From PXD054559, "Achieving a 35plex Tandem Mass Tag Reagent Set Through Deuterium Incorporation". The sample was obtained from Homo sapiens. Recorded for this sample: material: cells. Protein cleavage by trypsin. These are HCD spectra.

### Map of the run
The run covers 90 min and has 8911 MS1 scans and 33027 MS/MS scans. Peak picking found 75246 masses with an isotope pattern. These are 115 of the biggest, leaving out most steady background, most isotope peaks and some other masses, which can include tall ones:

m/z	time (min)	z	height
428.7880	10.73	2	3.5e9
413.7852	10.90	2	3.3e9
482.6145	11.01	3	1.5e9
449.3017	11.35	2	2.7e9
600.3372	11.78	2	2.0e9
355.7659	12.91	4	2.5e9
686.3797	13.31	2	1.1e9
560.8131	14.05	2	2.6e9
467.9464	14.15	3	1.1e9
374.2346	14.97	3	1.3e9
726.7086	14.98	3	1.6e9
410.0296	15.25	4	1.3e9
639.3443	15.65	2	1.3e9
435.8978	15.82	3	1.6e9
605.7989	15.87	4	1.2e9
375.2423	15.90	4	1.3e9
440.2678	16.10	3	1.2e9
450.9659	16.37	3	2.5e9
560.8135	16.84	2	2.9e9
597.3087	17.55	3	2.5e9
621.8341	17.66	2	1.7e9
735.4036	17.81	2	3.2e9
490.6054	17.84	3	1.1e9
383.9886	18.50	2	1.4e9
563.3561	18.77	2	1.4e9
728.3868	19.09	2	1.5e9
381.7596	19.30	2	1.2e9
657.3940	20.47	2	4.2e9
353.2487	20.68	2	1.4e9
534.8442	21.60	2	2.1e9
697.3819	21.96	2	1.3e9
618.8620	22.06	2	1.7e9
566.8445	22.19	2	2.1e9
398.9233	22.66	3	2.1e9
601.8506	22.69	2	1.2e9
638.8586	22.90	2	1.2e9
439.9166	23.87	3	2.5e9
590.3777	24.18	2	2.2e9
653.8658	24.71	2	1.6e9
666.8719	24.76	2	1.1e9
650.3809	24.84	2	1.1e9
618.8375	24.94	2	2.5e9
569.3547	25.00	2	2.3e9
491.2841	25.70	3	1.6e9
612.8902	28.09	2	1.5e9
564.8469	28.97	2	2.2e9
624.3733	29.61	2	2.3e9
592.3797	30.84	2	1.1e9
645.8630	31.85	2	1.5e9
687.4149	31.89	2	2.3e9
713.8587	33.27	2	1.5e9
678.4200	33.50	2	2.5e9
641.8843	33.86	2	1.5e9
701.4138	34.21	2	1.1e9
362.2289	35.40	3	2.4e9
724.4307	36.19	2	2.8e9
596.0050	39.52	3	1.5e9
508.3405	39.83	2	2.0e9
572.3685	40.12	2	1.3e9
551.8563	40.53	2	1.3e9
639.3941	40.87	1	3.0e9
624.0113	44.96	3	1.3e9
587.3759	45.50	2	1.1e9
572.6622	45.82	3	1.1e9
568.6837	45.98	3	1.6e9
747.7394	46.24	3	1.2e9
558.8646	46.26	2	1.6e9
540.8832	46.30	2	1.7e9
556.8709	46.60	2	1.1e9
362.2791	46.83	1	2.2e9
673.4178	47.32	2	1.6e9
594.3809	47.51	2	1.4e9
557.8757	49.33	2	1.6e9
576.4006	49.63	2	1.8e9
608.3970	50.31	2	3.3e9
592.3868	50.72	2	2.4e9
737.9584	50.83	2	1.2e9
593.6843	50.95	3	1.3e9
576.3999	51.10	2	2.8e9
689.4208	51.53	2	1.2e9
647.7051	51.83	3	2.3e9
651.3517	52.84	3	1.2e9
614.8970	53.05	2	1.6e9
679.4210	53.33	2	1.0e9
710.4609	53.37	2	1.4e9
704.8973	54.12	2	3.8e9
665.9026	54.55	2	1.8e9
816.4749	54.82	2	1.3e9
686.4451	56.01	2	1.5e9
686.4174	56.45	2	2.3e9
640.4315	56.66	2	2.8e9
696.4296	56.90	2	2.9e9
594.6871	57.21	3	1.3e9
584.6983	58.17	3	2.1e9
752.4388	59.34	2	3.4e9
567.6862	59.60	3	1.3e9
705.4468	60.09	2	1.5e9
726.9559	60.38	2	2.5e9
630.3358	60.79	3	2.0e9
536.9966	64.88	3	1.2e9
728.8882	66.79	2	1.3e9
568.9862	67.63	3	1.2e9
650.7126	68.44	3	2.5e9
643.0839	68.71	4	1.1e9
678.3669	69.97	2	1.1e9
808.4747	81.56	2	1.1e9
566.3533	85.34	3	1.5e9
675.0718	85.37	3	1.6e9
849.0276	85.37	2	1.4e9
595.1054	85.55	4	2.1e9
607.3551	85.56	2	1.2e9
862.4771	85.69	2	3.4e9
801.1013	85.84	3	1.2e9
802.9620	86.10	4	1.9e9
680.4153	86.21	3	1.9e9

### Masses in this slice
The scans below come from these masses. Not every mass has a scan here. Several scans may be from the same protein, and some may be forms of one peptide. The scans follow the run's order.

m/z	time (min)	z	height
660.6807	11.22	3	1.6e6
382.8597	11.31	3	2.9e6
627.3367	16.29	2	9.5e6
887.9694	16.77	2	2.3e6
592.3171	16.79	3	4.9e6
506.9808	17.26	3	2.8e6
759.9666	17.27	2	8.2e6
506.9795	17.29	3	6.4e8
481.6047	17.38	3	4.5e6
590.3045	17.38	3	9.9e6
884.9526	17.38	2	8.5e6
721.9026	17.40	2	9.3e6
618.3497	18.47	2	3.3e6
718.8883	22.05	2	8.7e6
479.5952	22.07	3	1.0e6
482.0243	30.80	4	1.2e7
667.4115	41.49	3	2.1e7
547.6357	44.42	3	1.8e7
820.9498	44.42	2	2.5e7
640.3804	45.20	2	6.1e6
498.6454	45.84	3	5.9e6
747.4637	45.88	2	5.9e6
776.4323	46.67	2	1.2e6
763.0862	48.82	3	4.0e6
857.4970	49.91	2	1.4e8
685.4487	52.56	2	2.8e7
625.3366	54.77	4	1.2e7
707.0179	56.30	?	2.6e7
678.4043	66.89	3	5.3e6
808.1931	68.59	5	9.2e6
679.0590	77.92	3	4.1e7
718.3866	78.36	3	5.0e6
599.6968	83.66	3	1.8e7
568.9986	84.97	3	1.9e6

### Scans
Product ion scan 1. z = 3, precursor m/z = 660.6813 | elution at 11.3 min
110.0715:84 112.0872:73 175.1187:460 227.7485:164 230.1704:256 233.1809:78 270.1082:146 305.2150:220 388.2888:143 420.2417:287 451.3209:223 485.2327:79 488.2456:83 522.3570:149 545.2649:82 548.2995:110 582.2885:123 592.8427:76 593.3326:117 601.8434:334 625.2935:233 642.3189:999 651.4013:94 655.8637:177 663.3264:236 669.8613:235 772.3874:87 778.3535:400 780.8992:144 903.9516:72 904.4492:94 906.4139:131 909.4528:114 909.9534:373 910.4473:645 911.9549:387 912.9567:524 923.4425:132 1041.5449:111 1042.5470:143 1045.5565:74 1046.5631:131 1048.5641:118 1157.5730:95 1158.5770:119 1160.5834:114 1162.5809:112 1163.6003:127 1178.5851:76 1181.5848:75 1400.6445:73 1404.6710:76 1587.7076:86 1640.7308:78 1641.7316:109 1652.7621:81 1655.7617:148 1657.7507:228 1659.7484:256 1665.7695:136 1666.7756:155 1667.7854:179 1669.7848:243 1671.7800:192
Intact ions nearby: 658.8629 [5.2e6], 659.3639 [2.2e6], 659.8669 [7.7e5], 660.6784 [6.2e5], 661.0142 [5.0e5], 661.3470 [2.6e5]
Peaks accounted for: 175.1187 y1 +R; 488.2456 y4 +PSE; 545.2649 y5 +G; 642.3189 y6 +P; 601.8434 y8++ +QK(+304.21); 780.8992 y11++ +QDD; 420.2417 b1 +(+304.21)-D; 548.2995 b2 +Q; 663.3264 b3 +D; 778.3535 b4 +D; 906.4139 b5 +Q; 669.8613 b6++ +K(+304.21); 625.2935 y6-NH3; 592.8427 y8-H2O++; 593.3326 y8-NH3++; 772.3874 y11-NH3++; 112.0872 imm(R-NH3); 305.2150 whole tag
ID: (+304.21)-DQDDQK(+304.21)PGPSER
Certainty: firm, 99%
Protein: Scaffold attachment factor B1 (SAFB, Q15424)

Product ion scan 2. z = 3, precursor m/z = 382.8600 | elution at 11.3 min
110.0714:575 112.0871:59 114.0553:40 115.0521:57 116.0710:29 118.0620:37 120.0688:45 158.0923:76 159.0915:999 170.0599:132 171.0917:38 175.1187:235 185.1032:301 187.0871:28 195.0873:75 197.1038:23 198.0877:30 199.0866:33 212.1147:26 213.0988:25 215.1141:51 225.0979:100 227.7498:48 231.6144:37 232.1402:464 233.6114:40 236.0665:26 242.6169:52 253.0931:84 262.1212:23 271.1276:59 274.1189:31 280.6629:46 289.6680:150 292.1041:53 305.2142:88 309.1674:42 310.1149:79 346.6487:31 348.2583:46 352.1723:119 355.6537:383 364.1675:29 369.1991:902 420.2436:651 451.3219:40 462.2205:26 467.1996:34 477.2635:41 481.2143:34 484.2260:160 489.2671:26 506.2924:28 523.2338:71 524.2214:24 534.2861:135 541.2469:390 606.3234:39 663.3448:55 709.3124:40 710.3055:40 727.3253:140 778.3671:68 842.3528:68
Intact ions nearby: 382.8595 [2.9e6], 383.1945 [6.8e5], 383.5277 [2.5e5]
Peaks accounted for: 175.1187 y1 +R; 232.1402 y2 +G; 369.1991 y3 +H; 185.1032 y3++; 484.2260 y4 +D; 242.6169 y4++; 541.2469 y5 +G; 271.1276 y5++; 727.3253 y6 +W; 364.1675 y6++; 420.2436 b1 +(+304.21)-D; 606.3234 b2 +W; 663.3448 b3 +G; 778.3671 b4 +D; 158.0923 y1-NH3; 215.1141 y2-NH3; 352.1723 y3-NH3; 467.1996 y4-NH3; 233.6114 y4-H2O++; 523.2338 y5-H2O; 524.2214 y5-NH3; 262.1212 y5-H2O++; 709.3124 y6-H2O; 710.3055 y6-NH3; 355.6537 y6-NH3++; 195.0873 internal-HG; 225.0979 internal-DH-CO; 253.0931 internal-DH; 310.1149 internal-GDH; 110.0714 imm(H); 112.0871 imm(R-NH3); 159.0915 imm(W); 305.2142 whole tag
ID: (+304.21)-DWGDHGR
Certainty: firm, 99%
Protein: Scaffold attachment factor B1 (SAFB, Q15424)

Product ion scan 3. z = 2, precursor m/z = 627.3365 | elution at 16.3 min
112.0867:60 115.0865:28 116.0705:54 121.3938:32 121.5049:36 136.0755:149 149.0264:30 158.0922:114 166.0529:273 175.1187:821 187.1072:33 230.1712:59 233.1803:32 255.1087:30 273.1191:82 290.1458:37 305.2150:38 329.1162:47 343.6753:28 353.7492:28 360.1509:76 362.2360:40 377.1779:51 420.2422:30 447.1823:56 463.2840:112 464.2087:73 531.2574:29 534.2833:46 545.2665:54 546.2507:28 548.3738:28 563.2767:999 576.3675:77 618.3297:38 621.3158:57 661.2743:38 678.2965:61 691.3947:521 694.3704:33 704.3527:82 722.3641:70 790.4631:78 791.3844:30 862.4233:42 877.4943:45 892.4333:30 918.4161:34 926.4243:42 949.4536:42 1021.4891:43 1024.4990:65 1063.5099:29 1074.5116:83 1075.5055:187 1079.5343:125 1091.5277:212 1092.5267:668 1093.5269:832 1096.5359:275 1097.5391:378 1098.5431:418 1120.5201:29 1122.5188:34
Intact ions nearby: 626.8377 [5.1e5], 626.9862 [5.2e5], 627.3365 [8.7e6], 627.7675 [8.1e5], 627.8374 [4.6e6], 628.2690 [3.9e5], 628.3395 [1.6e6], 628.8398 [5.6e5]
Peaks accounted for: 175.1187 y1 +R; 290.1458 y2 +D; 377.1779 y3 +S; 464.2087 y4 +S; 563.2767 y5 +V; 791.3844 y7 +ID; 892.4333 y8 +T; 362.2360 b1 +(+304.21)-G; 463.2840 b2 +T; 576.3675 b3 +I; 691.3947 b4 +D; 790.4631 b5 +V; 877.4943 b6 +S; 158.0922 y1-NH3; 273.1191 y2-NH3; 360.1509 y3-NH3; 447.1823 y4-NH3; 545.2665 y5-H2O; 546.2507 y5-NH3; 661.2743 y6-NH3; 548.3738 a3; 618.3297 p-H2O++; 187.1072 internal-VS; 112.0867 imm(R-NH3); 305.2150 whole tag
ID: (+304.21)-GTIDVSSDR
Certainty: firm, 99%
Protein: Leucine-rich repeat-containing protein 41 (LRRC41, Q15345)

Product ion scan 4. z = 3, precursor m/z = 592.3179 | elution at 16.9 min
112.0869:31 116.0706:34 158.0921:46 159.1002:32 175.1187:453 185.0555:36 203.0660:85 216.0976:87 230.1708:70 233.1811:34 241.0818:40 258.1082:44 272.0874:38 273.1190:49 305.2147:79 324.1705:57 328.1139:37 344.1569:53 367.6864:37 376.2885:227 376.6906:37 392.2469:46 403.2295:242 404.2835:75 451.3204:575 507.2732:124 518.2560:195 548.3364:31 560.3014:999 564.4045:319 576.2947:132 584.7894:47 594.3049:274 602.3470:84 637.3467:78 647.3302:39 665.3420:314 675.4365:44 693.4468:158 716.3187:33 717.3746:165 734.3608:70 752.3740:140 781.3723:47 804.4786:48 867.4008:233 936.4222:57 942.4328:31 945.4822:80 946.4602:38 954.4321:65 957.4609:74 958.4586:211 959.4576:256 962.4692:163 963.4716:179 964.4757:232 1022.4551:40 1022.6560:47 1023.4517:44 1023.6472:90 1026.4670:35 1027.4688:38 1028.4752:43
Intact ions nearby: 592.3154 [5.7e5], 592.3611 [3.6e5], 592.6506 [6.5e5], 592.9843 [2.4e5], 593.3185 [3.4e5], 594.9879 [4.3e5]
Peaks accounted for: 451.3204 y1 +K(+304.21); 564.4045 y2 +I; 693.4468 y3 +E; 392.2469 b1 +(+304.21)-S; 507.2732 b2 +D; 594.3049 b3 +S; 665.3420 b4 +A; 752.3740 b5 +S; 867.4008 b6 +D; 954.4321 b7 +S; 675.4365 y3-H2O; 804.4786 y4-NH3; 576.2947 b3-H2O; 647.3302 b4-H2O; 734.3608 b5-H2O; 936.4222 b7-H2O; 637.3467 a4; 305.2147 whole tag
ID: (+304.21)-SDSASDSQEIK(+304.21)
Certainty: firm, 99%
Protein: Glycylpeptide N-tetradecanoyltransferase 2 (NMT2, O60551)

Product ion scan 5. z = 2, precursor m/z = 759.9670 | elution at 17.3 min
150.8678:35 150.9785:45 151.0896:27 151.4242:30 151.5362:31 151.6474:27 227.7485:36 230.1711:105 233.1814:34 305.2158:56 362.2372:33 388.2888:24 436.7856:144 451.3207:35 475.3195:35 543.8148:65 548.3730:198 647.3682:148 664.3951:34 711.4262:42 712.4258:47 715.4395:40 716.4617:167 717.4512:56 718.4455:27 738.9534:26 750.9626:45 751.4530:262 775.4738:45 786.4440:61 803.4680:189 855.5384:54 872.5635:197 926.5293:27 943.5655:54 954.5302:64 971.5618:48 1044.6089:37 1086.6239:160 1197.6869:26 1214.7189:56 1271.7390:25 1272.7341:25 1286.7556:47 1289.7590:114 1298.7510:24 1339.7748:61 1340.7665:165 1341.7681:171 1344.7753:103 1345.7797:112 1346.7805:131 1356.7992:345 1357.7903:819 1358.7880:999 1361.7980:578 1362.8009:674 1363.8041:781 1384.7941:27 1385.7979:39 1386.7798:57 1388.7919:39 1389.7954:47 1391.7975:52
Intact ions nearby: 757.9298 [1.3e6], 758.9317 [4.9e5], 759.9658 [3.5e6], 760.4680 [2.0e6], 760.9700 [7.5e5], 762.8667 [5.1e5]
Peaks accounted for: 451.3207 y1 +K(+304.21); 548.3730 y2 +P; 716.4617 y4 +PA; 872.5635 y5 +R; 436.7856 y5++; 1044.6089 y7 +GD; 362.2372 b1 +(+304.21)-G; 475.3195 b2 +L; 647.3682 b4 +GD; 803.4680 b5 +R; 971.5618 b7 +PA; 855.5384 y5-NH3; 786.4440 b5-NH3; 954.5302 b7-NH3; 775.4738 a5; 943.5655 a7; 750.9626 p-H2O++; 751.4530 p-NH3++; 305.2158 whole tag
ID: (+304.21)-GLGDRPAPK(+304.21)
Certainty: firm, 99%
Protein: ATPase family AAA domain-containing protein 3A (ATAD3A, Q9NVI7) (or a close relative)

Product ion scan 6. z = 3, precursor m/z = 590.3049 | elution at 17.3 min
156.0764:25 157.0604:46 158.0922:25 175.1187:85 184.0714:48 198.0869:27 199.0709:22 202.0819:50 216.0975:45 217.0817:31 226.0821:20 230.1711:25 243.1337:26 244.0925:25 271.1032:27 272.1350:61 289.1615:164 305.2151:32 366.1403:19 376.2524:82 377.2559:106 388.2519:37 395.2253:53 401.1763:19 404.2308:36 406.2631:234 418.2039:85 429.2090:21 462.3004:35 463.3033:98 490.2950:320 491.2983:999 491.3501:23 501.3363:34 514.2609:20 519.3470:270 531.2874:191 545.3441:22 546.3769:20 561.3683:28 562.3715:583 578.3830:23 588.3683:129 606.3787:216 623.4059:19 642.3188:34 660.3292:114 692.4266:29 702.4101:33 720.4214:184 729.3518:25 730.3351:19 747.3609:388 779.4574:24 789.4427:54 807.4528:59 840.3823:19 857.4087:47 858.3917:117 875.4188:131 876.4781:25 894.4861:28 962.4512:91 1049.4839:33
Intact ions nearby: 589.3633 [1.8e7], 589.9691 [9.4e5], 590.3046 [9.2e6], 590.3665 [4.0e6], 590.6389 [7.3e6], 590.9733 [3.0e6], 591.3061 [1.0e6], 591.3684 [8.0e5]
Peaks accounted for: 175.1187 y1 +R; 289.1615 y2 +N; 418.2039 y3 +E; 531.2874 y4 +L; 660.3292 y5 +E; 747.3609 y6 +S; 875.4188 y7 +Q; 962.4512 y8 +S; 1049.4839 y9 +S; 406.2631 b1 +(+304.21)-T; 519.3470 b2 +L; 606.3787 b3 +S; 720.4214 b4 +N; 807.4528 b5 +S; 894.4861 b6 +S; 158.0922 y1-NH3; 272.1350 y2-NH3; 401.1763 y3-NH3; 514.2609 y4-NH3; 642.3188 y5-H2O; 729.3518 y6-H2O; 730.3351 y6-NH3; 857.4087 y7-H2O; 858.3917 y7-NH3; 429.2090 y7-H2O++; 501.3363 b2-H2O; 588.3683 b3-H2O; 702.4101 b4-H2O; 789.4427 b5-H2O; 876.4781 b6-H2O; 491.3501 a2; 578.3830 a3; 692.4266 a4; 779.4574 a5; 184.0714 internal-SN-H2O; 198.0869 internal-SQ-H2O; 199.0709 internal-SE-H2O; 202.0819 internal-SN; 216.0975 internal-SQ; 217.0817 internal-SE; 226.0821 internal-EN-H2O; 243.1337 internal-EL; 244.0925 internal-EN; 305.2151 whole tag
ID: (+304.21)-TLSNSSQSELENR
Certainty: firm, 99%
Protein: Golgin subfamily A member 5 (GOLGA5, Q8TBA6)

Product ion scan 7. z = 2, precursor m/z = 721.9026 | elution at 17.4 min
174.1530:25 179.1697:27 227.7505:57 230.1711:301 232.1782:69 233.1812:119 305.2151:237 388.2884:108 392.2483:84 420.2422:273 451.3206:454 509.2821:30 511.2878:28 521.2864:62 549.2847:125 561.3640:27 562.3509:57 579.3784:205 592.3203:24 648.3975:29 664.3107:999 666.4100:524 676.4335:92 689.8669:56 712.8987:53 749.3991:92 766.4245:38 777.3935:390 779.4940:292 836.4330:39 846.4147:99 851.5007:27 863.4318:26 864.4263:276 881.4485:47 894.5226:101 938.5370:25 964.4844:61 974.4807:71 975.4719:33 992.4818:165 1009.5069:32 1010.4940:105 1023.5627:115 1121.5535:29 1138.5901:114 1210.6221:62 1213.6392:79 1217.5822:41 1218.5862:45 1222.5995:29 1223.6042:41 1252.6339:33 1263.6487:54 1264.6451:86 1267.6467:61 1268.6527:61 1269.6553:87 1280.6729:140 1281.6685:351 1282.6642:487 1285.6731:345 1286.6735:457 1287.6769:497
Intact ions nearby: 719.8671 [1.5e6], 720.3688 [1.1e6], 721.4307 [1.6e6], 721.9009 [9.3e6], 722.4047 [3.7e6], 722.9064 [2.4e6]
Peaks accounted for: 451.3206 y1 +K(+304.21); 579.3784 y2 +Q; 666.4100 y3 +S; 779.4940 y4 +I; 894.5226 y5 +D; 1023.5627 y6 +E; 420.2422 b1 +(+304.21)-D; 549.2847 b2 +E; 664.3107 b3 +D; 777.3935 b4 +I; 864.4263 b5 +S; 992.4818 b6 +Q; 561.3640 y2-H2O; 562.3509 y2-NH3; 648.3975 y3-H2O; 846.4147 b5-H2O; 974.4807 b6-H2O; 392.2483 a1; 521.2864 a2; 749.3991 a4; 836.4330 a5; 964.4844 a6; 712.8987 p-H2O++; 305.2151 whole tag
ID: (+304.21)-DEDISQK(+304.21)
Certainty: firm, 99%
Protein: Holocytochrome c-type synthase (HCCS, P53701)

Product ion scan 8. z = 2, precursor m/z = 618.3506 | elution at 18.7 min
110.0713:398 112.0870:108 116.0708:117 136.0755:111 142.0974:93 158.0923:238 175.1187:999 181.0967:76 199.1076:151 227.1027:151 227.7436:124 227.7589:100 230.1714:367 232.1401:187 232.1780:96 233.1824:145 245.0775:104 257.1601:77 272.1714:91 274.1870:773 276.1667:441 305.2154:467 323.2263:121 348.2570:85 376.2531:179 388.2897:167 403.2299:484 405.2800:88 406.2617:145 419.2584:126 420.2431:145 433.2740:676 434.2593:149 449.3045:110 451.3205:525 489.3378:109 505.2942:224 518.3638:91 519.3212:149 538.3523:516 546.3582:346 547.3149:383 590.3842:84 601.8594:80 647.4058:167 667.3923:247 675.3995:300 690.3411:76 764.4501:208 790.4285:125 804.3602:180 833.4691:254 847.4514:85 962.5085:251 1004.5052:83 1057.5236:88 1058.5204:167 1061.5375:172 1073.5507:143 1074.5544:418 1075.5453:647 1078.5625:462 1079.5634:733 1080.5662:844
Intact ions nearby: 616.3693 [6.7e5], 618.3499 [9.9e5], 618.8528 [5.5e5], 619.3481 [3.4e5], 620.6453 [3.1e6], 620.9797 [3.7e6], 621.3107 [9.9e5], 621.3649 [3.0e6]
Peaks accounted for: 175.1187 y1 +R; 274.1870 y2 +V; 403.2299 y3 +E; 690.3411 y6 +TAD; 433.2740 b1 +(+304.21)-Q; 546.3582 b2 +L; 647.4058 b3 +T; 833.4691 b5 +AD; 962.5085 b6 +E; 158.0923 y1-NH3; 257.1601 y2-NH3; 405.2800 a1; 518.3638 a2; 112.0870 imm(R-NH3); 305.2154 whole tag
ID: (+304.21)-QLTADEVR
Certainty: firm, 99%
Protein: Ubiquitin thioesterase ZRANB1 (ZRANB1, Q9UGI0)

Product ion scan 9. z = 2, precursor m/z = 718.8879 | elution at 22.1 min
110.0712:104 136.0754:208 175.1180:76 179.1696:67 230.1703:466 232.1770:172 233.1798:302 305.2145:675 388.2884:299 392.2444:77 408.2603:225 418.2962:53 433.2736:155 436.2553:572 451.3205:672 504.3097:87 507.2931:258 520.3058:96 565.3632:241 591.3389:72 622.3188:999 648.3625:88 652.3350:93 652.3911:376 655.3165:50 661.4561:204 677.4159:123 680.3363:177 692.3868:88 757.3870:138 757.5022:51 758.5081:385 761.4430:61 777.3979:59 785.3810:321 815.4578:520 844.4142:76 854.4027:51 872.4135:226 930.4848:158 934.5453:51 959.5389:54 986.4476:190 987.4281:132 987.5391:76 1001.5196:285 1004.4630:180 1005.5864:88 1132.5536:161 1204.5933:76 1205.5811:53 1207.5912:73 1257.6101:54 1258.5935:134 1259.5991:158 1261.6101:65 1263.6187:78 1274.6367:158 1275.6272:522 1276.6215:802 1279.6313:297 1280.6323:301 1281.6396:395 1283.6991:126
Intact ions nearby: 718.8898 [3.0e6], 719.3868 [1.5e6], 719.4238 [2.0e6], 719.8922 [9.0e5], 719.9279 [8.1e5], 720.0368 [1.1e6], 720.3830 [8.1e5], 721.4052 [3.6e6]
Peaks accounted for: 451.3205 y1 +K(+304.21); 565.3632 y2 +N; 652.3911 y3 +S; 815.4578 y4 +Y; 930.4848 y5 +D; 1001.5196 y6 +A; 436.2553 b1 +(+304.21)-M; 507.2931 b2 +A; 622.3188 b3 +D; 785.3810 b4 +Y; 872.4135 b5 +S; 986.4476 b6 +N; 854.4027 b5-H2O; 408.2603 a1; 757.3870 a4; 844.4142 a5; 136.0754 imm(Y); 305.2145 whole tag
ID: (+304.21)-MADYSNK(+304.21)
Certainty: firm, 99%
Protein: Pyruvate dehydrogenase phosphatase regulatory subunit, mitochondrial (PDPR, Q8NCN5)

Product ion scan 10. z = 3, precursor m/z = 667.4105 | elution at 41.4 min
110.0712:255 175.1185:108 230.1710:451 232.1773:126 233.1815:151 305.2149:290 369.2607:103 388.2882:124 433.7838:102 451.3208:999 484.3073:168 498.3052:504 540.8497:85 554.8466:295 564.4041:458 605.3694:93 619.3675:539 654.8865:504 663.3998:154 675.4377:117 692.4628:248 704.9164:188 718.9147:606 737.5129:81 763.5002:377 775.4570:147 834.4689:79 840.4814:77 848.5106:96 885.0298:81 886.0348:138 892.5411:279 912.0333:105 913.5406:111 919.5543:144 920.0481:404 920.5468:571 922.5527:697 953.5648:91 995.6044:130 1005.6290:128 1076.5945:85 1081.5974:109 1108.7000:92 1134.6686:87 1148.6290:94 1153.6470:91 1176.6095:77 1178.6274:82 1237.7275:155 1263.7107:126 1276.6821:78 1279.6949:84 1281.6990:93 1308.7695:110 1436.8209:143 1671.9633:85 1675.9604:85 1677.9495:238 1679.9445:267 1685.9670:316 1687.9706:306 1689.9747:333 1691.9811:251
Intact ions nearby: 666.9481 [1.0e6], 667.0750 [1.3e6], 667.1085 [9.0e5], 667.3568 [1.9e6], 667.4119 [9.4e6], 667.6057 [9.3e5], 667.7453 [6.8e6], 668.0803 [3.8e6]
Peaks accounted for: 451.3208 y1 +K(+304.21); 564.4041 y2 +I; 692.4628 y3 +Q; 763.5002 y4 +A; 892.5411 y5 +E; 1005.6290 y6 +I; 1134.6686 y7 +E; 1263.7107 y8 +E; 737.5129 b1 +(+304.21)-K(+304.21); 369.2607 b1++; 433.7838 b2++ +E; 995.6044 b3 +E; 498.3052 b3++; 554.8466 b4++ +I; 1237.7275 b5 +E; 619.3675 b5++; 1308.7695 b6 +A; 654.8865 b6++; 1436.8209 b7 +Q; 718.9147 b7++; 775.4570 b8++ +I; 675.4377 y3-NH3; 305.2149 whole tag
ID: (+304.21)-K(+304.21)EEIEAQIK(+304.21)
Certainty: firm, 99%
Protein: 26S proteasome non-ATPase regulatory subunit 9 (PSMD9, O00233)

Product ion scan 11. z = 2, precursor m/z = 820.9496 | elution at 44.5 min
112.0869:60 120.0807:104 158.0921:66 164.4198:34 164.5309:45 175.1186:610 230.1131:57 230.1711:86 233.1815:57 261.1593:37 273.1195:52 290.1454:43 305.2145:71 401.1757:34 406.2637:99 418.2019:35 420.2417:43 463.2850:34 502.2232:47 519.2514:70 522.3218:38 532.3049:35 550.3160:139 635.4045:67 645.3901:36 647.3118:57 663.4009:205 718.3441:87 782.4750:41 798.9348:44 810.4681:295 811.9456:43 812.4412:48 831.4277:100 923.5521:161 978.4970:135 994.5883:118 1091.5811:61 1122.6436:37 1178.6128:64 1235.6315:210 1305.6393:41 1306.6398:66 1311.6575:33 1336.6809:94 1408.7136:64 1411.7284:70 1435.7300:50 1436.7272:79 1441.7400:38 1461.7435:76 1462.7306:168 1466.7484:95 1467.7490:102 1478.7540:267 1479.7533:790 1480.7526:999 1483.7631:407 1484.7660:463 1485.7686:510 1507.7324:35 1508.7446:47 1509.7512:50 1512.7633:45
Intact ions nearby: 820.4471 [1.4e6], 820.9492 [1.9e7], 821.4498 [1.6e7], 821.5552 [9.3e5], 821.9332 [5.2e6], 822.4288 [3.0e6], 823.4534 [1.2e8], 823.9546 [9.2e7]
Peaks accounted for: 175.1186 y1 +R; 290.1454 y2 +D; 418.2019 y3 +Q; 519.2514 y4 +T; 647.3118 y5 +Q; 718.3441 y6 +A; 831.4277 y7 +L; 978.4970 y8 +F; 1091.5811 y9 +I; 1178.6128 y10 +S; 1235.6315 y11 +G; 406.2637 b1 +(+304.21)-T; 463.2850 b2 +G; 550.3160 b3 +S; 663.4009 b4 +I; 810.4681 b5 +F; 923.5521 b6 +L; 994.5883 b7 +A; 1122.6436 b8 +Q; 158.0921 y1-NH3; 273.1195 y2-NH3; 401.1757 y3-NH3; 502.2232 y4-NH3; 532.3049 b3-H2O; 645.3901 b4-H2O; 522.3218 a3; 635.4045 a4; 782.4750 a5; 811.9456 p-H2O++; 812.4412 p-NH3++; 112.0869 imm(R-NH3); 120.0807 imm(F); 305.2145 whole tag
ID: (+304.21)-TGSIFLAQTQDR
Certainty: firm, 99%
Protein: Pyruvate dehydrogenase phosphatase regulatory subunit, mitochondrial (PDPR, Q8NCN5)

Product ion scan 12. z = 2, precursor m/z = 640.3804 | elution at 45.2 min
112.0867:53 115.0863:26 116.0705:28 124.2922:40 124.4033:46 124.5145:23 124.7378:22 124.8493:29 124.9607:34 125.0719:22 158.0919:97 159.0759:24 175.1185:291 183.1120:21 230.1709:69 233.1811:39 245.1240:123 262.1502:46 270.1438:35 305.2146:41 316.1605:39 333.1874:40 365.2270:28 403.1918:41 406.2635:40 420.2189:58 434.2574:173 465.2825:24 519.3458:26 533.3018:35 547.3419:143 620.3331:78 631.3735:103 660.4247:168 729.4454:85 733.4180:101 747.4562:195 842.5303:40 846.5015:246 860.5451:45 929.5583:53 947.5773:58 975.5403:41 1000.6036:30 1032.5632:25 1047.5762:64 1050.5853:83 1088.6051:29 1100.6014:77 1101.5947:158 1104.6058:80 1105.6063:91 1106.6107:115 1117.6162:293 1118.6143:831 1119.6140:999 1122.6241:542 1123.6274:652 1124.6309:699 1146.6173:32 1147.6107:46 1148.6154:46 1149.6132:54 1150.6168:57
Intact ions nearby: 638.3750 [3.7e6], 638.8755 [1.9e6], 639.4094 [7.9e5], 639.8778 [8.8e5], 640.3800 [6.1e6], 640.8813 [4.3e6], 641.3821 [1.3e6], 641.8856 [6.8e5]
Peaks accounted for: 175.1185 y1 +R; 262.1502 y2 +S; 333.1874 y3 +A; 420.2189 y4 +S; 533.3018 y5 +L; 620.3331 y6 +S; 733.4180 y7 +L; 846.5015 y8 +I; 434.2574 b1 +(+304.21)-E; 547.3419 b2 +I; 660.4247 b3 +L; 747.4562 b4 +S; 860.5451 b5 +L; 947.5773 b6 +S; 158.0919 y1-NH3; 245.1240 y2-NH3; 316.1605 y3-NH3; 403.1918 y4-NH3; 729.4454 b4-H2O; 842.5303 b5-H2O; 929.5583 b6-H2O; 1000.6036 b7-H2O; 406.2635 a1; 519.3458 a2; 631.3735 p-H2O++; 112.0867 imm(R-NH3); 305.2146 whole tag
ID: (+304.21)-EILSLSASR
Certainty: firm, 99%
Protein: Ras GTPase-activating-like protein IQGAP3 (IQGAP3, Q86VI3)

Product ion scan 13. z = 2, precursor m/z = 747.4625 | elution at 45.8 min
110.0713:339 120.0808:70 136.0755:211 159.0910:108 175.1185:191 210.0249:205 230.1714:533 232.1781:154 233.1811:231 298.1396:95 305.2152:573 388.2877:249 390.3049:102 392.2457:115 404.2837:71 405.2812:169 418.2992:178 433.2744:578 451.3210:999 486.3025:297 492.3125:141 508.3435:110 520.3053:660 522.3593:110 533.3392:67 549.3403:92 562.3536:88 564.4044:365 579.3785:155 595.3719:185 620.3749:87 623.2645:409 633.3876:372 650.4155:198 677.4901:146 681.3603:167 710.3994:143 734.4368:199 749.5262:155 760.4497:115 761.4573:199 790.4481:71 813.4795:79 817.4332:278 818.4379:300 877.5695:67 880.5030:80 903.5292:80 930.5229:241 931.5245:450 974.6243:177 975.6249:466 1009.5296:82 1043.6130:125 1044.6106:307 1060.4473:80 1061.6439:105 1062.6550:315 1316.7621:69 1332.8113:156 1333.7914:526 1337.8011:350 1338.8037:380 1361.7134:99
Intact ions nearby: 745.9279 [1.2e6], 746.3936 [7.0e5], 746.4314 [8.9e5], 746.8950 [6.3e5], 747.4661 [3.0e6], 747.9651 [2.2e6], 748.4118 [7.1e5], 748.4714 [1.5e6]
Peaks accounted for: 451.3210 y1 +K(+304.21); 564.4044 y2 +L; 677.4901 y3 +L; 877.5695 y5 +EA; 974.6243 y6 +P; 433.2744 b1 +(+304.21)-Q; 520.3053 b2 +S; 817.4332 b5 +PEA; 930.5229 b6 +L; 1043.6130 b7 +L; 405.2812 a1; 492.3125 a2; 298.1396 internal-PEA; 305.2152 whole tag
ID: (+304.21)-QSPEALLK(+304.21)
Certainty: firm, 99%
Protein: Ras GTPase-activating-like protein IQGAP3 (IQGAP3, Q86VI3)

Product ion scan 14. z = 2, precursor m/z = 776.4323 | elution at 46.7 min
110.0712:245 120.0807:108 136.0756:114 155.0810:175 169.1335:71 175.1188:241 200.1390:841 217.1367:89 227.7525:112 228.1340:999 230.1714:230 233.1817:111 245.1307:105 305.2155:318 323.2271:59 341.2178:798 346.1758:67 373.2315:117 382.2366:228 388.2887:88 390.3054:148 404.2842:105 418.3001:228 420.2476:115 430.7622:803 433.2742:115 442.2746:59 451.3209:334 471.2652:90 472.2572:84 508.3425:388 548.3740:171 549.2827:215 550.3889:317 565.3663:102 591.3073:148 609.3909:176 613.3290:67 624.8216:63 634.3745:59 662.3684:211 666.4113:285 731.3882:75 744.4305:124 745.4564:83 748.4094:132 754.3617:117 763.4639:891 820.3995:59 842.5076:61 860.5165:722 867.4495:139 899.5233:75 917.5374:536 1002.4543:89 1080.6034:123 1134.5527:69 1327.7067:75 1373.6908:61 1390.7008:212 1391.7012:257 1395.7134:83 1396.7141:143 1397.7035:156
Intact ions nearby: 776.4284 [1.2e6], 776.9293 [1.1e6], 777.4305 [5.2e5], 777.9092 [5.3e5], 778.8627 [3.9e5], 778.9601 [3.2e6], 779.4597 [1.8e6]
Peaks accounted for: 451.3209 y1 +K(+304.21); 508.3425 y2 +G; 609.3909 y3 +T; 666.4113 y4 +G; 763.4639 y5 +P; 860.5165 y6 +P; 430.7622 y6++; 917.5374 y7 +G; 1080.6034 y8 +Y; 228.1340 b2 +NI; 341.2178 b3 +L; 472.2572 b4 +M; 745.4564 y5-H2O; 842.5076 y6-H2O; 899.5233 y7-H2O; 200.1390 a2; 155.0810 internal-GP; 217.1367 internal-LM-CO; 245.1307 internal-LM; 136.0756 imm(Y); 305.2155 whole tag
ID: NILMYGPPGTGK(+304.21)
Certainty: firm, 99%
Protein: ATPase family AAA domain-containing protein 3A (ATAD3A, Q9NVI7)

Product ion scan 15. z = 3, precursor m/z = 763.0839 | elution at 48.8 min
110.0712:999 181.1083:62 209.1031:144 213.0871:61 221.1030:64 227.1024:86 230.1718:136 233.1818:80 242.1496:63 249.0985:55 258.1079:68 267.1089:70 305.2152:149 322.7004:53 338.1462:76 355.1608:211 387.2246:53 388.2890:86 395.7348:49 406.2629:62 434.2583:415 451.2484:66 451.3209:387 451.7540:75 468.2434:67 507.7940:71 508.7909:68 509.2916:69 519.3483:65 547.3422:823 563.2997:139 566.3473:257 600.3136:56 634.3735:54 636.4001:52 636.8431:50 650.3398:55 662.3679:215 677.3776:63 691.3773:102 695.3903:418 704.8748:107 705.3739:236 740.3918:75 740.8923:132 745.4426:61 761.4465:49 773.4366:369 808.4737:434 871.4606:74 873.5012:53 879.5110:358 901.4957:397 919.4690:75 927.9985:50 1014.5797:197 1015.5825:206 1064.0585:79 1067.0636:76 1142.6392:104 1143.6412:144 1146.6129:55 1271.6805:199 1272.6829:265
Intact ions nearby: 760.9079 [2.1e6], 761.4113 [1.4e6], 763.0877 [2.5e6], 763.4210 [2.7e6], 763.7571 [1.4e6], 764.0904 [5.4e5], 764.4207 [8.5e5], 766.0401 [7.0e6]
Peaks accounted for: 451.3209 y1 +K(+304.21); 566.3473 y2 +D; 695.3903 y3 +E; 808.4737 y4 +I; 879.5110 y5 +A; 508.7909 y6++ +H; 434.2583 b1 +(+304.21)-E; 547.3422 b2 +L; 773.4366 b4 +PE; 901.4957 b5 +Q; 1014.5797 b6 +L; 1142.6392 b7 +Q; 1271.6805 b8 +E; 704.8748 b9++ +H; 740.3918 b10++ +A; 677.3776 y3-H2O; 395.7348 y4-H2O++; 406.2629 a1; 519.3483 a2; 745.4426 a4; 873.5012 a5; 181.1083 internal-HA-CO; 209.1031 internal-HA; 227.1024 internal-PE; 242.1496 internal-QL; 249.0985 internal-EH-H2O; 258.1079 internal-EQ; 267.1089 internal-EH; 338.1462 internal-EHA; 355.1608 internal-PEQ; 468.2434 internal-LPEQ; 110.0712 imm(H); 305.2152 whole tag; 509.2916 y6++ M+1; 740.8923 b10++ M+1; 1015.5825 b6 M+1; 1143.6412 b7 M+1; 1272.6829 b8 M+1
ID: (+304.21)-ELPEQLQEHAIEDK(+304.21)
Certainty: firm, 99%
Protein: Scaffold attachment factor B1 (SAFB, Q15424)

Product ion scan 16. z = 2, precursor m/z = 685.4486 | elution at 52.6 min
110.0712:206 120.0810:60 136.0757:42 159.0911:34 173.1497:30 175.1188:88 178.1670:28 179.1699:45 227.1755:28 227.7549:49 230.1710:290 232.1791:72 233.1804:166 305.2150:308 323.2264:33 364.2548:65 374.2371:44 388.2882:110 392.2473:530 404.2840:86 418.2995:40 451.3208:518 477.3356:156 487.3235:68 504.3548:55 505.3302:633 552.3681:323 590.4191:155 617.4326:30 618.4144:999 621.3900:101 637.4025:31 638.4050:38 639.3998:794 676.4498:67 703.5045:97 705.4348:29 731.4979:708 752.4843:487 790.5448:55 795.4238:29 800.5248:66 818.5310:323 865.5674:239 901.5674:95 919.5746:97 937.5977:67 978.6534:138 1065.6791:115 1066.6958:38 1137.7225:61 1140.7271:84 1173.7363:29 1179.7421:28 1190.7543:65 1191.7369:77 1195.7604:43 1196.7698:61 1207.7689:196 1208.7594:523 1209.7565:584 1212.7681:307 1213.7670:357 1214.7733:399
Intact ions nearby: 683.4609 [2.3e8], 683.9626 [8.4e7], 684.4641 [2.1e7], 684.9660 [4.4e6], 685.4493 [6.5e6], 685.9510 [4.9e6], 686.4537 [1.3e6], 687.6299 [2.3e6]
Peaks accounted for: 451.3208 y1 +K(+304.21); 552.3681 y2 +T; 639.3998 y3 +S; 752.4843 y4 +L; 865.5674 y5 +L; 978.6534 y6 +L; 392.2473 b1 +(+304.21)-S; 505.3302 b2 +L; 618.4144 b3 +L; 731.4979 b4 +L; 818.5310 b5 +S; 919.5746 b6 +T; 621.3900 y3-H2O; 487.3235 b2-H2O; 800.5248 b5-H2O; 901.5674 b6-H2O; 364.2548 a1; 477.3356 a2; 590.4191 a3; 703.5045 a4; 676.4498 p-H2O++; 227.1755 internal-LL; 305.2150 whole tag
ID: (+304.21)-SLLLSTK(+304.21)
Certainty: good, 95%
Protein: Ras GTPase-activating-like protein IQGAP3 (IQGAP3, Q86VI3) (or a close relative)

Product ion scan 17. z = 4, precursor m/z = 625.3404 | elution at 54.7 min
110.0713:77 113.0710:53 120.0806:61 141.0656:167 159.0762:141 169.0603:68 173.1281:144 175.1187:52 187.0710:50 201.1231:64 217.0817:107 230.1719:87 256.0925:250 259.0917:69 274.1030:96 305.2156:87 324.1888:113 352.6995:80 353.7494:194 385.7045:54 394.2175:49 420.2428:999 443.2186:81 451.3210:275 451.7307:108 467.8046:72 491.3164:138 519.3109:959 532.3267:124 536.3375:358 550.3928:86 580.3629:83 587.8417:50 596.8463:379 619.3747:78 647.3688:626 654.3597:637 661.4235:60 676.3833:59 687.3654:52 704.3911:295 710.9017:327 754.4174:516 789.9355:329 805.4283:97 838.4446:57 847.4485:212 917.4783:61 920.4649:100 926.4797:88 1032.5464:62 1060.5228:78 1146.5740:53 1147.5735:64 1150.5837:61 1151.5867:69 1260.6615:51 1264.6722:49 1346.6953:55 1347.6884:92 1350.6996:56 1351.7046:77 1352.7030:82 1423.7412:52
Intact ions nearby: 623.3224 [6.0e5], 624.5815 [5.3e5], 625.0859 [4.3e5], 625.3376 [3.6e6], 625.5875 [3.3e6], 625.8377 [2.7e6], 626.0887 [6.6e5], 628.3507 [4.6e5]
Peaks accounted for: 451.3210 y1 +K(+304.21); 550.3928 y2 +V; 353.7494 y3++ +R; 467.8046 y5++ +LD; 532.3267 y6++ +E; 596.8463 y7++ +E; 654.3597 y8++ +D; 710.9017 y9++ +L; 754.4174 y10++ +S; 789.9355 y11++ +A; 847.4485 y12++ +D; 926.4797 y14++ +GT; 420.2428 b1 +(+304.21)-D; 519.3109 b2 +V; 647.3688 b3 +Q; 704.3911 b4 +G; 920.4649 b6 +TD; 587.8417 y7-H2O++; 838.4446 y12-H2O++; 917.4783 y14-H2O++; 687.3654 b4-NH3; 1060.5228 b8-H2O; 491.3164 a2; 619.3747 a3; 141.0656 internal-GT-H2O; 159.0762 internal-GT; 173.1281 internal-SL-CO; 187.0710 internal-DA; 201.1231 internal-SL; 217.0817 internal-TD; 256.0925 internal-GTD-H2O; 259.0917 internal-EE; 274.1030 internal-GTD; 305.2156 whole tag
ID: (+304.21)-DVQGTDASLDEELDRVK(+304.21)
Certainty: good, 90%
Protein: Stomatin-like protein 2, mitochondrial (STOML2, Q9UJZ1)

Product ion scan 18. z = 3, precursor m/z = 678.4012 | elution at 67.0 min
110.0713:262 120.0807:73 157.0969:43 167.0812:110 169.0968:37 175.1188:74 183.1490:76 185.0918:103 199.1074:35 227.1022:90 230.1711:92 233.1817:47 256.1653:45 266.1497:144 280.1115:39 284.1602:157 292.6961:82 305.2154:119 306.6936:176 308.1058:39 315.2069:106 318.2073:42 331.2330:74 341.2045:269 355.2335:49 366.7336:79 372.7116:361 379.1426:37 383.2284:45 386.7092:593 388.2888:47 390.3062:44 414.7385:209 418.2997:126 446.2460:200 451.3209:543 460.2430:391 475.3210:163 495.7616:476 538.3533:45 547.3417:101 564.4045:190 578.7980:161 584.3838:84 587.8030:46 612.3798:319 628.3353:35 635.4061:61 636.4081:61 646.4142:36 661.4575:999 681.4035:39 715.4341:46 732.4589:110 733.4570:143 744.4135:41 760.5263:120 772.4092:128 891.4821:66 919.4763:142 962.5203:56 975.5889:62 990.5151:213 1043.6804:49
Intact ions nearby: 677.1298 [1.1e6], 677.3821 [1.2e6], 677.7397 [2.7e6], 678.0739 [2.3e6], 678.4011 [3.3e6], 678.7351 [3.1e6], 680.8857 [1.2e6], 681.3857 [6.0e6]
Peaks accounted for: 451.3209 y1 +K(+304.21); 564.4045 y2 +L; 661.4575 y3 +P; 331.2330 y3++; 760.5263 y4 +V; 1043.6804 y7 +PSV; 418.2997 b1 +(+304.21)-L; 475.3210 b2 +G; 612.3798 b3 +H; 306.6936 b3++; 772.4092 b4 +C(+57.02); 386.7092 b4++; 919.4763 b5 +F; 460.2430 b5++; 990.5151 b6 +A; 495.7616 b6++; 587.8030 b8++ +PS; 578.7980 b8-H2O++; 628.3353 b9-H2O++; 390.3062 a1; 584.3838 a3; 744.4135 a4; 891.4821 a5; 962.5203 a6; 157.0969 internal-PS-CO; 167.0812 internal-PS-H2O; 169.0968 internal-AP; 185.0918 internal-PS; 266.1497 internal-PSV-H2O; 280.1115 internal-C(+57.02)F-CO; 284.1602 internal-PSV; 308.1058 internal-C(+57.02)F; 379.1426 internal-C(+57.02)FA; 383.2284 internal-PSVV; 110.0713 imm(H); 120.0807 imm(F); 305.2154 whole tag
ID: (+304.21)-LGHC(+57.02)FAPSVVPLK(+304.21)
Certainty: firm, 99%
Protein: Ras GTPase-activating-like protein IQGAP3 (IQGAP3, Q86VI3)

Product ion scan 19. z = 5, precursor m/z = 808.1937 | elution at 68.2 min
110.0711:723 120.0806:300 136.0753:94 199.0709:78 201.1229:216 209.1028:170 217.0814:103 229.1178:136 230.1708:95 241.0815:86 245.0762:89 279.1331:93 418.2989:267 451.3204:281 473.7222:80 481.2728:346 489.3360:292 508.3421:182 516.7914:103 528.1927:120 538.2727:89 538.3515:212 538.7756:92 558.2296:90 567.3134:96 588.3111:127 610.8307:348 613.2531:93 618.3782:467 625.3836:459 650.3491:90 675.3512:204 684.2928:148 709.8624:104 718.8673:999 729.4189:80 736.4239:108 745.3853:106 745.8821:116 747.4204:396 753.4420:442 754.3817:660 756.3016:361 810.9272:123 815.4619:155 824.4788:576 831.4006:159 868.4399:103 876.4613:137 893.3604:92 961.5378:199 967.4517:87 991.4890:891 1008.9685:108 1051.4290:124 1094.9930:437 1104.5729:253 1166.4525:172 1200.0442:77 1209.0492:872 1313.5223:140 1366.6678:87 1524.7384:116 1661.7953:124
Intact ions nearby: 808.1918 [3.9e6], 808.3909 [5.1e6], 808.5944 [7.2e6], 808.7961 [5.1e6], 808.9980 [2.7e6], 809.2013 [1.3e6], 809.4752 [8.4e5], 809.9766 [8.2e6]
Peaks accounted for: 451.3204 y1 +K(+304.21); 538.3515 y2 +S; 625.3836 y3 +S; 753.4420 y4 +Q; 824.4788 y5 +A; 961.5378 y6 +H; 481.2728 y6++; 516.7914 y7++ +A; 567.3134 y8++ +T; 610.8307 y9++ +S; 675.3512 y10++ +E; 718.8673 y11++ +S; 754.3817 y12++ +A; 810.9272 y13++ +L; 868.4399 y14++ +D; 418.2989 b1 +(+304.21)-L; 489.3360 b2 +A; 618.3782 b3 +E; 747.4204 b4 +E; 876.4613 b5 +E; 991.4890 b6 +D; 1104.5729 b7 +L; 1366.6678 b9 +FD; 1524.7384 b11 +SA; 1661.7953 b12 +H; 831.4006 b12++; 1008.9685 b15++ +PEE; 1094.9930 b17++ +GD; 1209.0492 b19++ +LD; 709.8624 y11-H2O++; 745.3853 y12-H2O++; 1200.0442 b19-H2O++; 199.0709 internal-SE-H2O; 201.1229 internal-DL-CO; 209.1028 internal-AH; 217.0814 internal-SE; 229.1178 internal-DL; 245.0762 internal-ED; 528.1927 internal-PEEGD; 110.0711 imm(H); 120.0806 imm(F); 745.8821 y12-H2O++ M+1
ID: (+304.21)-LAEEEDLFDSAHPEEGDLDLASESTAHAQSSK(+304.21)
Certainty: firm, 99%
Protein: Scaffold attachment factor B1 (SAFB, Q15424) (or a close relative)

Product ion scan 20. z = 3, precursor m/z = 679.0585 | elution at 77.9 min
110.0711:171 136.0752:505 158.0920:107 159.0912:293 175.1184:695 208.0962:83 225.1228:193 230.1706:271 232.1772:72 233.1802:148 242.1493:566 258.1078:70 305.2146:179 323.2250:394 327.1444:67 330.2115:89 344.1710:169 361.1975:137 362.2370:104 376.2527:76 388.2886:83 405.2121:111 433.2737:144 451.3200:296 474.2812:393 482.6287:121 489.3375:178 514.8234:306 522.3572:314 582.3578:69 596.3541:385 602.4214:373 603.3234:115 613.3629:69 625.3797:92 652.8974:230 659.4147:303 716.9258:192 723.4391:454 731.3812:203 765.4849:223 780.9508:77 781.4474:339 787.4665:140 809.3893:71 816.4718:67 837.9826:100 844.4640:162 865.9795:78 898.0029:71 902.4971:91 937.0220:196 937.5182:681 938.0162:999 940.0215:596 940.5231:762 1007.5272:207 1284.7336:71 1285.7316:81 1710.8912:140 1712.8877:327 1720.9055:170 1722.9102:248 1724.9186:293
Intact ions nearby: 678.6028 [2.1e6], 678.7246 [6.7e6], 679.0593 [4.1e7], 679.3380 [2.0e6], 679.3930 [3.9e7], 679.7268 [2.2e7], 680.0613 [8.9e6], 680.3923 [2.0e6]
Peaks accounted for: 175.1184 y1 +R; 361.1975 y2 +W; 474.2812 y3 +L; 603.3234 y4 +E; 731.3812 y5 +Q; 844.4640 y6 +I; 1007.5272 y7 +Y; 362.2370 b1 +(+304.21)-G; 433.2737 b2 +A; 514.8234 b4++ +YK(+304.21); 596.3541 b5++ +Y; 652.8974 b6++ +I; 716.9258 b7++ +Q; 781.4474 b8++ +E; 837.9826 b9++ +L; 158.0920 y1-NH3; 344.1710 y2-NH3; 405.2121 internal-YIQ; 136.0752 imm(Y); 159.0912 imm(W); 305.2146 whole tag
ID: (+304.21)-GAYK(+304.21)YIQELWR
Certainty: firm, 99%
Protein: Large ribosomal subunit protein eL15 (RPL15, P61313)

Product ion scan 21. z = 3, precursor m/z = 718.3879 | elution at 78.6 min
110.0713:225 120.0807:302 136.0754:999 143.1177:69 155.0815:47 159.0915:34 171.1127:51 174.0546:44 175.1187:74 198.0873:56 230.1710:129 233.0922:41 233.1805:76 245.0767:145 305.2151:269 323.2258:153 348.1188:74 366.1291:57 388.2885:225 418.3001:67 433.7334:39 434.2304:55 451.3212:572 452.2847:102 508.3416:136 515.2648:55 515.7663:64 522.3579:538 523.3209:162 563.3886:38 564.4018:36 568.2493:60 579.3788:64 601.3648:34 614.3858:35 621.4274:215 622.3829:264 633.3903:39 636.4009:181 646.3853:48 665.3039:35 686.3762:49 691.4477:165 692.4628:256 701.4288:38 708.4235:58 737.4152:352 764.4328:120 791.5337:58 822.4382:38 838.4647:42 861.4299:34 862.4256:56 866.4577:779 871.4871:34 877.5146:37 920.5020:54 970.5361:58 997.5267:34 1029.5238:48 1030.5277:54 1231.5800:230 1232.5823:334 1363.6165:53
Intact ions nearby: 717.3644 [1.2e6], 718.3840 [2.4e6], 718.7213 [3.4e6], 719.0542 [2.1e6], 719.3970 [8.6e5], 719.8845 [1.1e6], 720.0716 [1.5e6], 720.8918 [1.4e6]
Peaks accounted for: 451.3212 y1 +K(+304.21); 522.3579 y2 +A; 621.4274 y3 +V; 692.4628 y4 +A; 791.5337 y5 +V; 452.2847 b1 +(+304.21)-F; 523.3209 b2 +A; 622.3829 b3 +V; 737.4152 b4 +D; 866.4577 b5 +E; 1029.5238 b6 +Y; 1231.5800 b8 +SD; 838.4647 a5; 143.1177 internal-AV-CO; 171.1127 internal-AV; 245.0767 internal-DE; 348.1188 internal-YSD-H2O; 366.1291 internal-YSD; 120.0807 imm(F); 136.0754 imm(Y); 305.2151 whole tag; 1030.5277 b6 M+1; 1232.5823 b8 M+1
ID: (+304.21)-FAVDEYSDMVAVAK(+304.21)
Certainty: firm, 99%
Protein: Ras GTPase-activating-like protein IQGAP3 (IQGAP3, Q86VI3)

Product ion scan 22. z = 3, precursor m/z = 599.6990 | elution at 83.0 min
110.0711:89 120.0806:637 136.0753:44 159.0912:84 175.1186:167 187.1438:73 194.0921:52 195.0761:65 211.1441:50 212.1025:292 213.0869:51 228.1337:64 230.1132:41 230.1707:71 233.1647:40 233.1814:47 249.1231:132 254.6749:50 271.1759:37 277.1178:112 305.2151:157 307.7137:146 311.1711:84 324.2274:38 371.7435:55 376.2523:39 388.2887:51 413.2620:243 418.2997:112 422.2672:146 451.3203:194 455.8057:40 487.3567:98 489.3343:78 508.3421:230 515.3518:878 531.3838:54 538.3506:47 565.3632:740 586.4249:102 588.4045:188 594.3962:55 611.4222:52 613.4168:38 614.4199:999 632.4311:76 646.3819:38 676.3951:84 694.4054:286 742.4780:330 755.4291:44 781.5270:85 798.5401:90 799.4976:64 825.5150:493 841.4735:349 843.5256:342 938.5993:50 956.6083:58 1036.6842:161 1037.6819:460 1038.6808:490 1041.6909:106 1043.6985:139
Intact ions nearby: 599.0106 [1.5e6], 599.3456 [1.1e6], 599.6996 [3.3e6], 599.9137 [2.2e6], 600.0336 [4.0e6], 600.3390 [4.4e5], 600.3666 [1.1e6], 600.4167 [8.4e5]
Peaks accounted for: 451.3203 y1 +K(+304.21); 508.3421 y2 +G; 254.6749 y2++; 565.3632 y3 +G; 694.4054 y4 +E; 841.4735 y5 +F; 515.3518 b2 +(+304.21)-PL; 614.4199 b3 +V; 742.4780 b4 +Q; 843.5256 b5 +T; 956.6083 b6 +I; 676.3951 y4-H2O; 825.5150 b5-H2O; 938.5993 b6-H2O; 487.3567 a2; 586.4249 a3; 212.1025 internal-QT-H2O; 228.1337 internal-VQ; 230.1132 internal-QT; 249.1231 internal-FE-CO; 277.1178 internal-FE; 120.0806 imm(F); 305.2151 whole tag
ID: (+304.21)-PLVQTIFEGGK(+304.21)
Certainty: firm, 99%
Protein: Kinesin-like protein KIF2C (KIF2C, Q99661)

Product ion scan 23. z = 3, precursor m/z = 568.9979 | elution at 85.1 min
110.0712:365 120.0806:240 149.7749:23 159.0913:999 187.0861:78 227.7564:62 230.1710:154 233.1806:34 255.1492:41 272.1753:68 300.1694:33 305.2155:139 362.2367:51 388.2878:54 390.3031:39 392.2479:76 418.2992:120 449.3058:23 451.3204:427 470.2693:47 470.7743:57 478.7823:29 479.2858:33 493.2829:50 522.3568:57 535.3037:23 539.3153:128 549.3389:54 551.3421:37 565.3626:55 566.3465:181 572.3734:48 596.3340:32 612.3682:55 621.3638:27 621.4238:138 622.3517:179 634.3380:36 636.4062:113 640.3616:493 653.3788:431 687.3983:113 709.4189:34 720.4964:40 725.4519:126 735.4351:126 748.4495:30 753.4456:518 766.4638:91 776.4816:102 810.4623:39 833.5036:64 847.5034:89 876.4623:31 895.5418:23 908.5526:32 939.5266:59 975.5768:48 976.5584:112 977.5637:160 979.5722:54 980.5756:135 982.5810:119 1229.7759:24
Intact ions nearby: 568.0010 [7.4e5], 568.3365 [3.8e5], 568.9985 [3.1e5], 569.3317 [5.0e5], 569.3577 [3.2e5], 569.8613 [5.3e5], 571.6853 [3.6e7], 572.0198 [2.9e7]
Peaks accounted for: 451.3204 y1 +K(+304.21); 566.3465 y2 +D; 653.3788 y3 +S; 766.4638 y4 +L; 392.2479 b1 +(+304.21)-S; 539.3153 b2 +F; 640.3616 b3 +T; 753.4456 b4 +I; 939.5266 b5 +W; 748.4495 y4-H2O; 622.3517 b3-H2O; 735.4351 b4-H2O; 612.3682 a3; 725.4519 a4; 272.1753 internal-IW-CO; 300.1694 internal-IW; 120.0806 imm(F); 159.0913 imm(W); 305.2155 whole tag
ID: (+304.21)-SFTIWLSDK(+304.21)
Certainty: firm, 99%
Protein: Desmocollin-3 (DSC3, Q14574), a common contaminant

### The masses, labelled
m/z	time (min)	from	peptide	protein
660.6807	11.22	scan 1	(+304.21)-DQDDQK(+304.21)PGPSER	SAFB
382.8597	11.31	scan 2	(+304.21)-DWGDHGR	SAFB
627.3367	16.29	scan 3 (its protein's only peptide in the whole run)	(+304.21)-GTIDVSSDR	LRRC41 (rests on one peptide)
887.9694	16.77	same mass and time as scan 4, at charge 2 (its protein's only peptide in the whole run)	(+304.21)-SDSASDSQEIK(+304.21)	NMT2 (rests on one peptide)
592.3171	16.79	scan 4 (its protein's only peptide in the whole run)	(+304.21)-SDSASDSQEIK(+304.21)	NMT2 (rests on one peptide)
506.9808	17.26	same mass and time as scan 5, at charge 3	(+304.21)-GLGDRPAPK(+304.21)	ATAD3A (or a close relative)
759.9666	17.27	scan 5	(+304.21)-GLGDRPAPK(+304.21)	ATAD3A (or a close relative)
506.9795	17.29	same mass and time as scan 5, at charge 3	(+304.21)-GLGDRPAPK(+304.21)	ATAD3A (or a close relative)
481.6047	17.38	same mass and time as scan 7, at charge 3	(+304.21)-DEDISQK(+304.21)	HCCS
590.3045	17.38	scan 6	(+304.21)-TLSNSSQSELENR	GOLGA5
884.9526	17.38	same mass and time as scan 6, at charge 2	(+304.21)-TLSNSSQSELENR	GOLGA5
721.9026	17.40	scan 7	(+304.21)-DEDISQK(+304.21)	HCCS
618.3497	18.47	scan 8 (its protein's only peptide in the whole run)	(+304.21)-QLTADEVR	ZRANB1 (rests on one peptide)
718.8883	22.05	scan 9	(+304.21)-MADYSNK(+304.21)	PDPR
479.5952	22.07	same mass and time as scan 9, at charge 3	(+304.21)-MADYSNK(+304.21)	PDPR
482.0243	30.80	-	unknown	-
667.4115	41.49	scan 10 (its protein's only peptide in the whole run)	(+304.21)-K(+304.21)EEIEAQIK(+304.21)	PSMD9 (rests on one peptide)
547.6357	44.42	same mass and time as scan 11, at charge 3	(+304.21)-TGSIFLAQTQDR	PDPR
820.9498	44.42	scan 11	(+304.21)-TGSIFLAQTQDR	PDPR
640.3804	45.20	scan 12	(+304.21)-EILSLSASR	IQGAP3
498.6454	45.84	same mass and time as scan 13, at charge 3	(+304.21)-QSPEALLK(+304.21)	IQGAP3
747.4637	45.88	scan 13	(+304.21)-QSPEALLK(+304.21)	IQGAP3
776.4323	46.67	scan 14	NILMYGPPGTGK(+304.21)	ATAD3A
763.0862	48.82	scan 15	(+304.21)-ELPEQLQEHAIEDK(+304.21)	SAFB
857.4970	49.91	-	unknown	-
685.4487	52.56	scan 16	(+304.21)-SLLLSTK(+304.21)	IQGAP3 (or a close relative)
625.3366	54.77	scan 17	(+304.21)-DVQGTDASLDEELDRVK(+304.21)	STOML2
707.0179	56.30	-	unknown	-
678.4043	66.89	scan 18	(+304.21)-LGHC(+57.02)FAPSVVPLK(+304.21)	IQGAP3
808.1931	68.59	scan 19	(+304.21)-LAEEEDLFDSAHPEEGDLDLASESTAHAQSSK(+304.21)	SAFB (or a close relative)
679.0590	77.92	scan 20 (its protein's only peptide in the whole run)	(+304.21)-GAYK(+304.21)YIQELWR	RPL15 (rests on one peptide)
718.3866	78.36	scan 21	(+304.21)-FAVDEYSDMVAVAK(+304.21)	IQGAP3
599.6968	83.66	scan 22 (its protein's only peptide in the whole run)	(+304.21)-PLVQTIFEGGK(+304.21)	KIF2C (rests on one peptide)
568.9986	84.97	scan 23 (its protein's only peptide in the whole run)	(+304.21)-SFTIWLSDK(+304.21)	DSC3, a contaminant (rests on one peptide)

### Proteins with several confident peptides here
- Scans 1, 2, 15 and 19: 4 peptides of Scaffold attachment factor B1 (SAFB, Q15424). These scans cover residues 173-186, 254-285, 538-549 and 820-826 of its 915 residues. 1 of the peptides could also come from a close relative.
- Scans 5 and 14: 2 peptides of ATPase family AAA domain-containing protein 3A (ATAD3A, Q9NVI7). These scans cover residues 36-44 and 347-358 of its 586 residues. 1 of the peptides could also come from a close relative.
- Scans 9 and 11: 2 peptides of Pyruvate dehydrogenase phosphatase regulatory subunit, mitochondrial (PDPR, Q8NCN5). These scans cover residues 101-107 and 125-136 of its 879 residues.
- Scans 12, 13, 16, 18 and 21: 5 peptides of Ras GTPase-activating-like protein IQGAP3 (IQGAP3, Q86VI3). These scans cover residues 71-83, 307-314, 1263-1276, 1364-1370 and 1387-1395 of its 1631 residues. 1 of the peptides could also come from a close relative.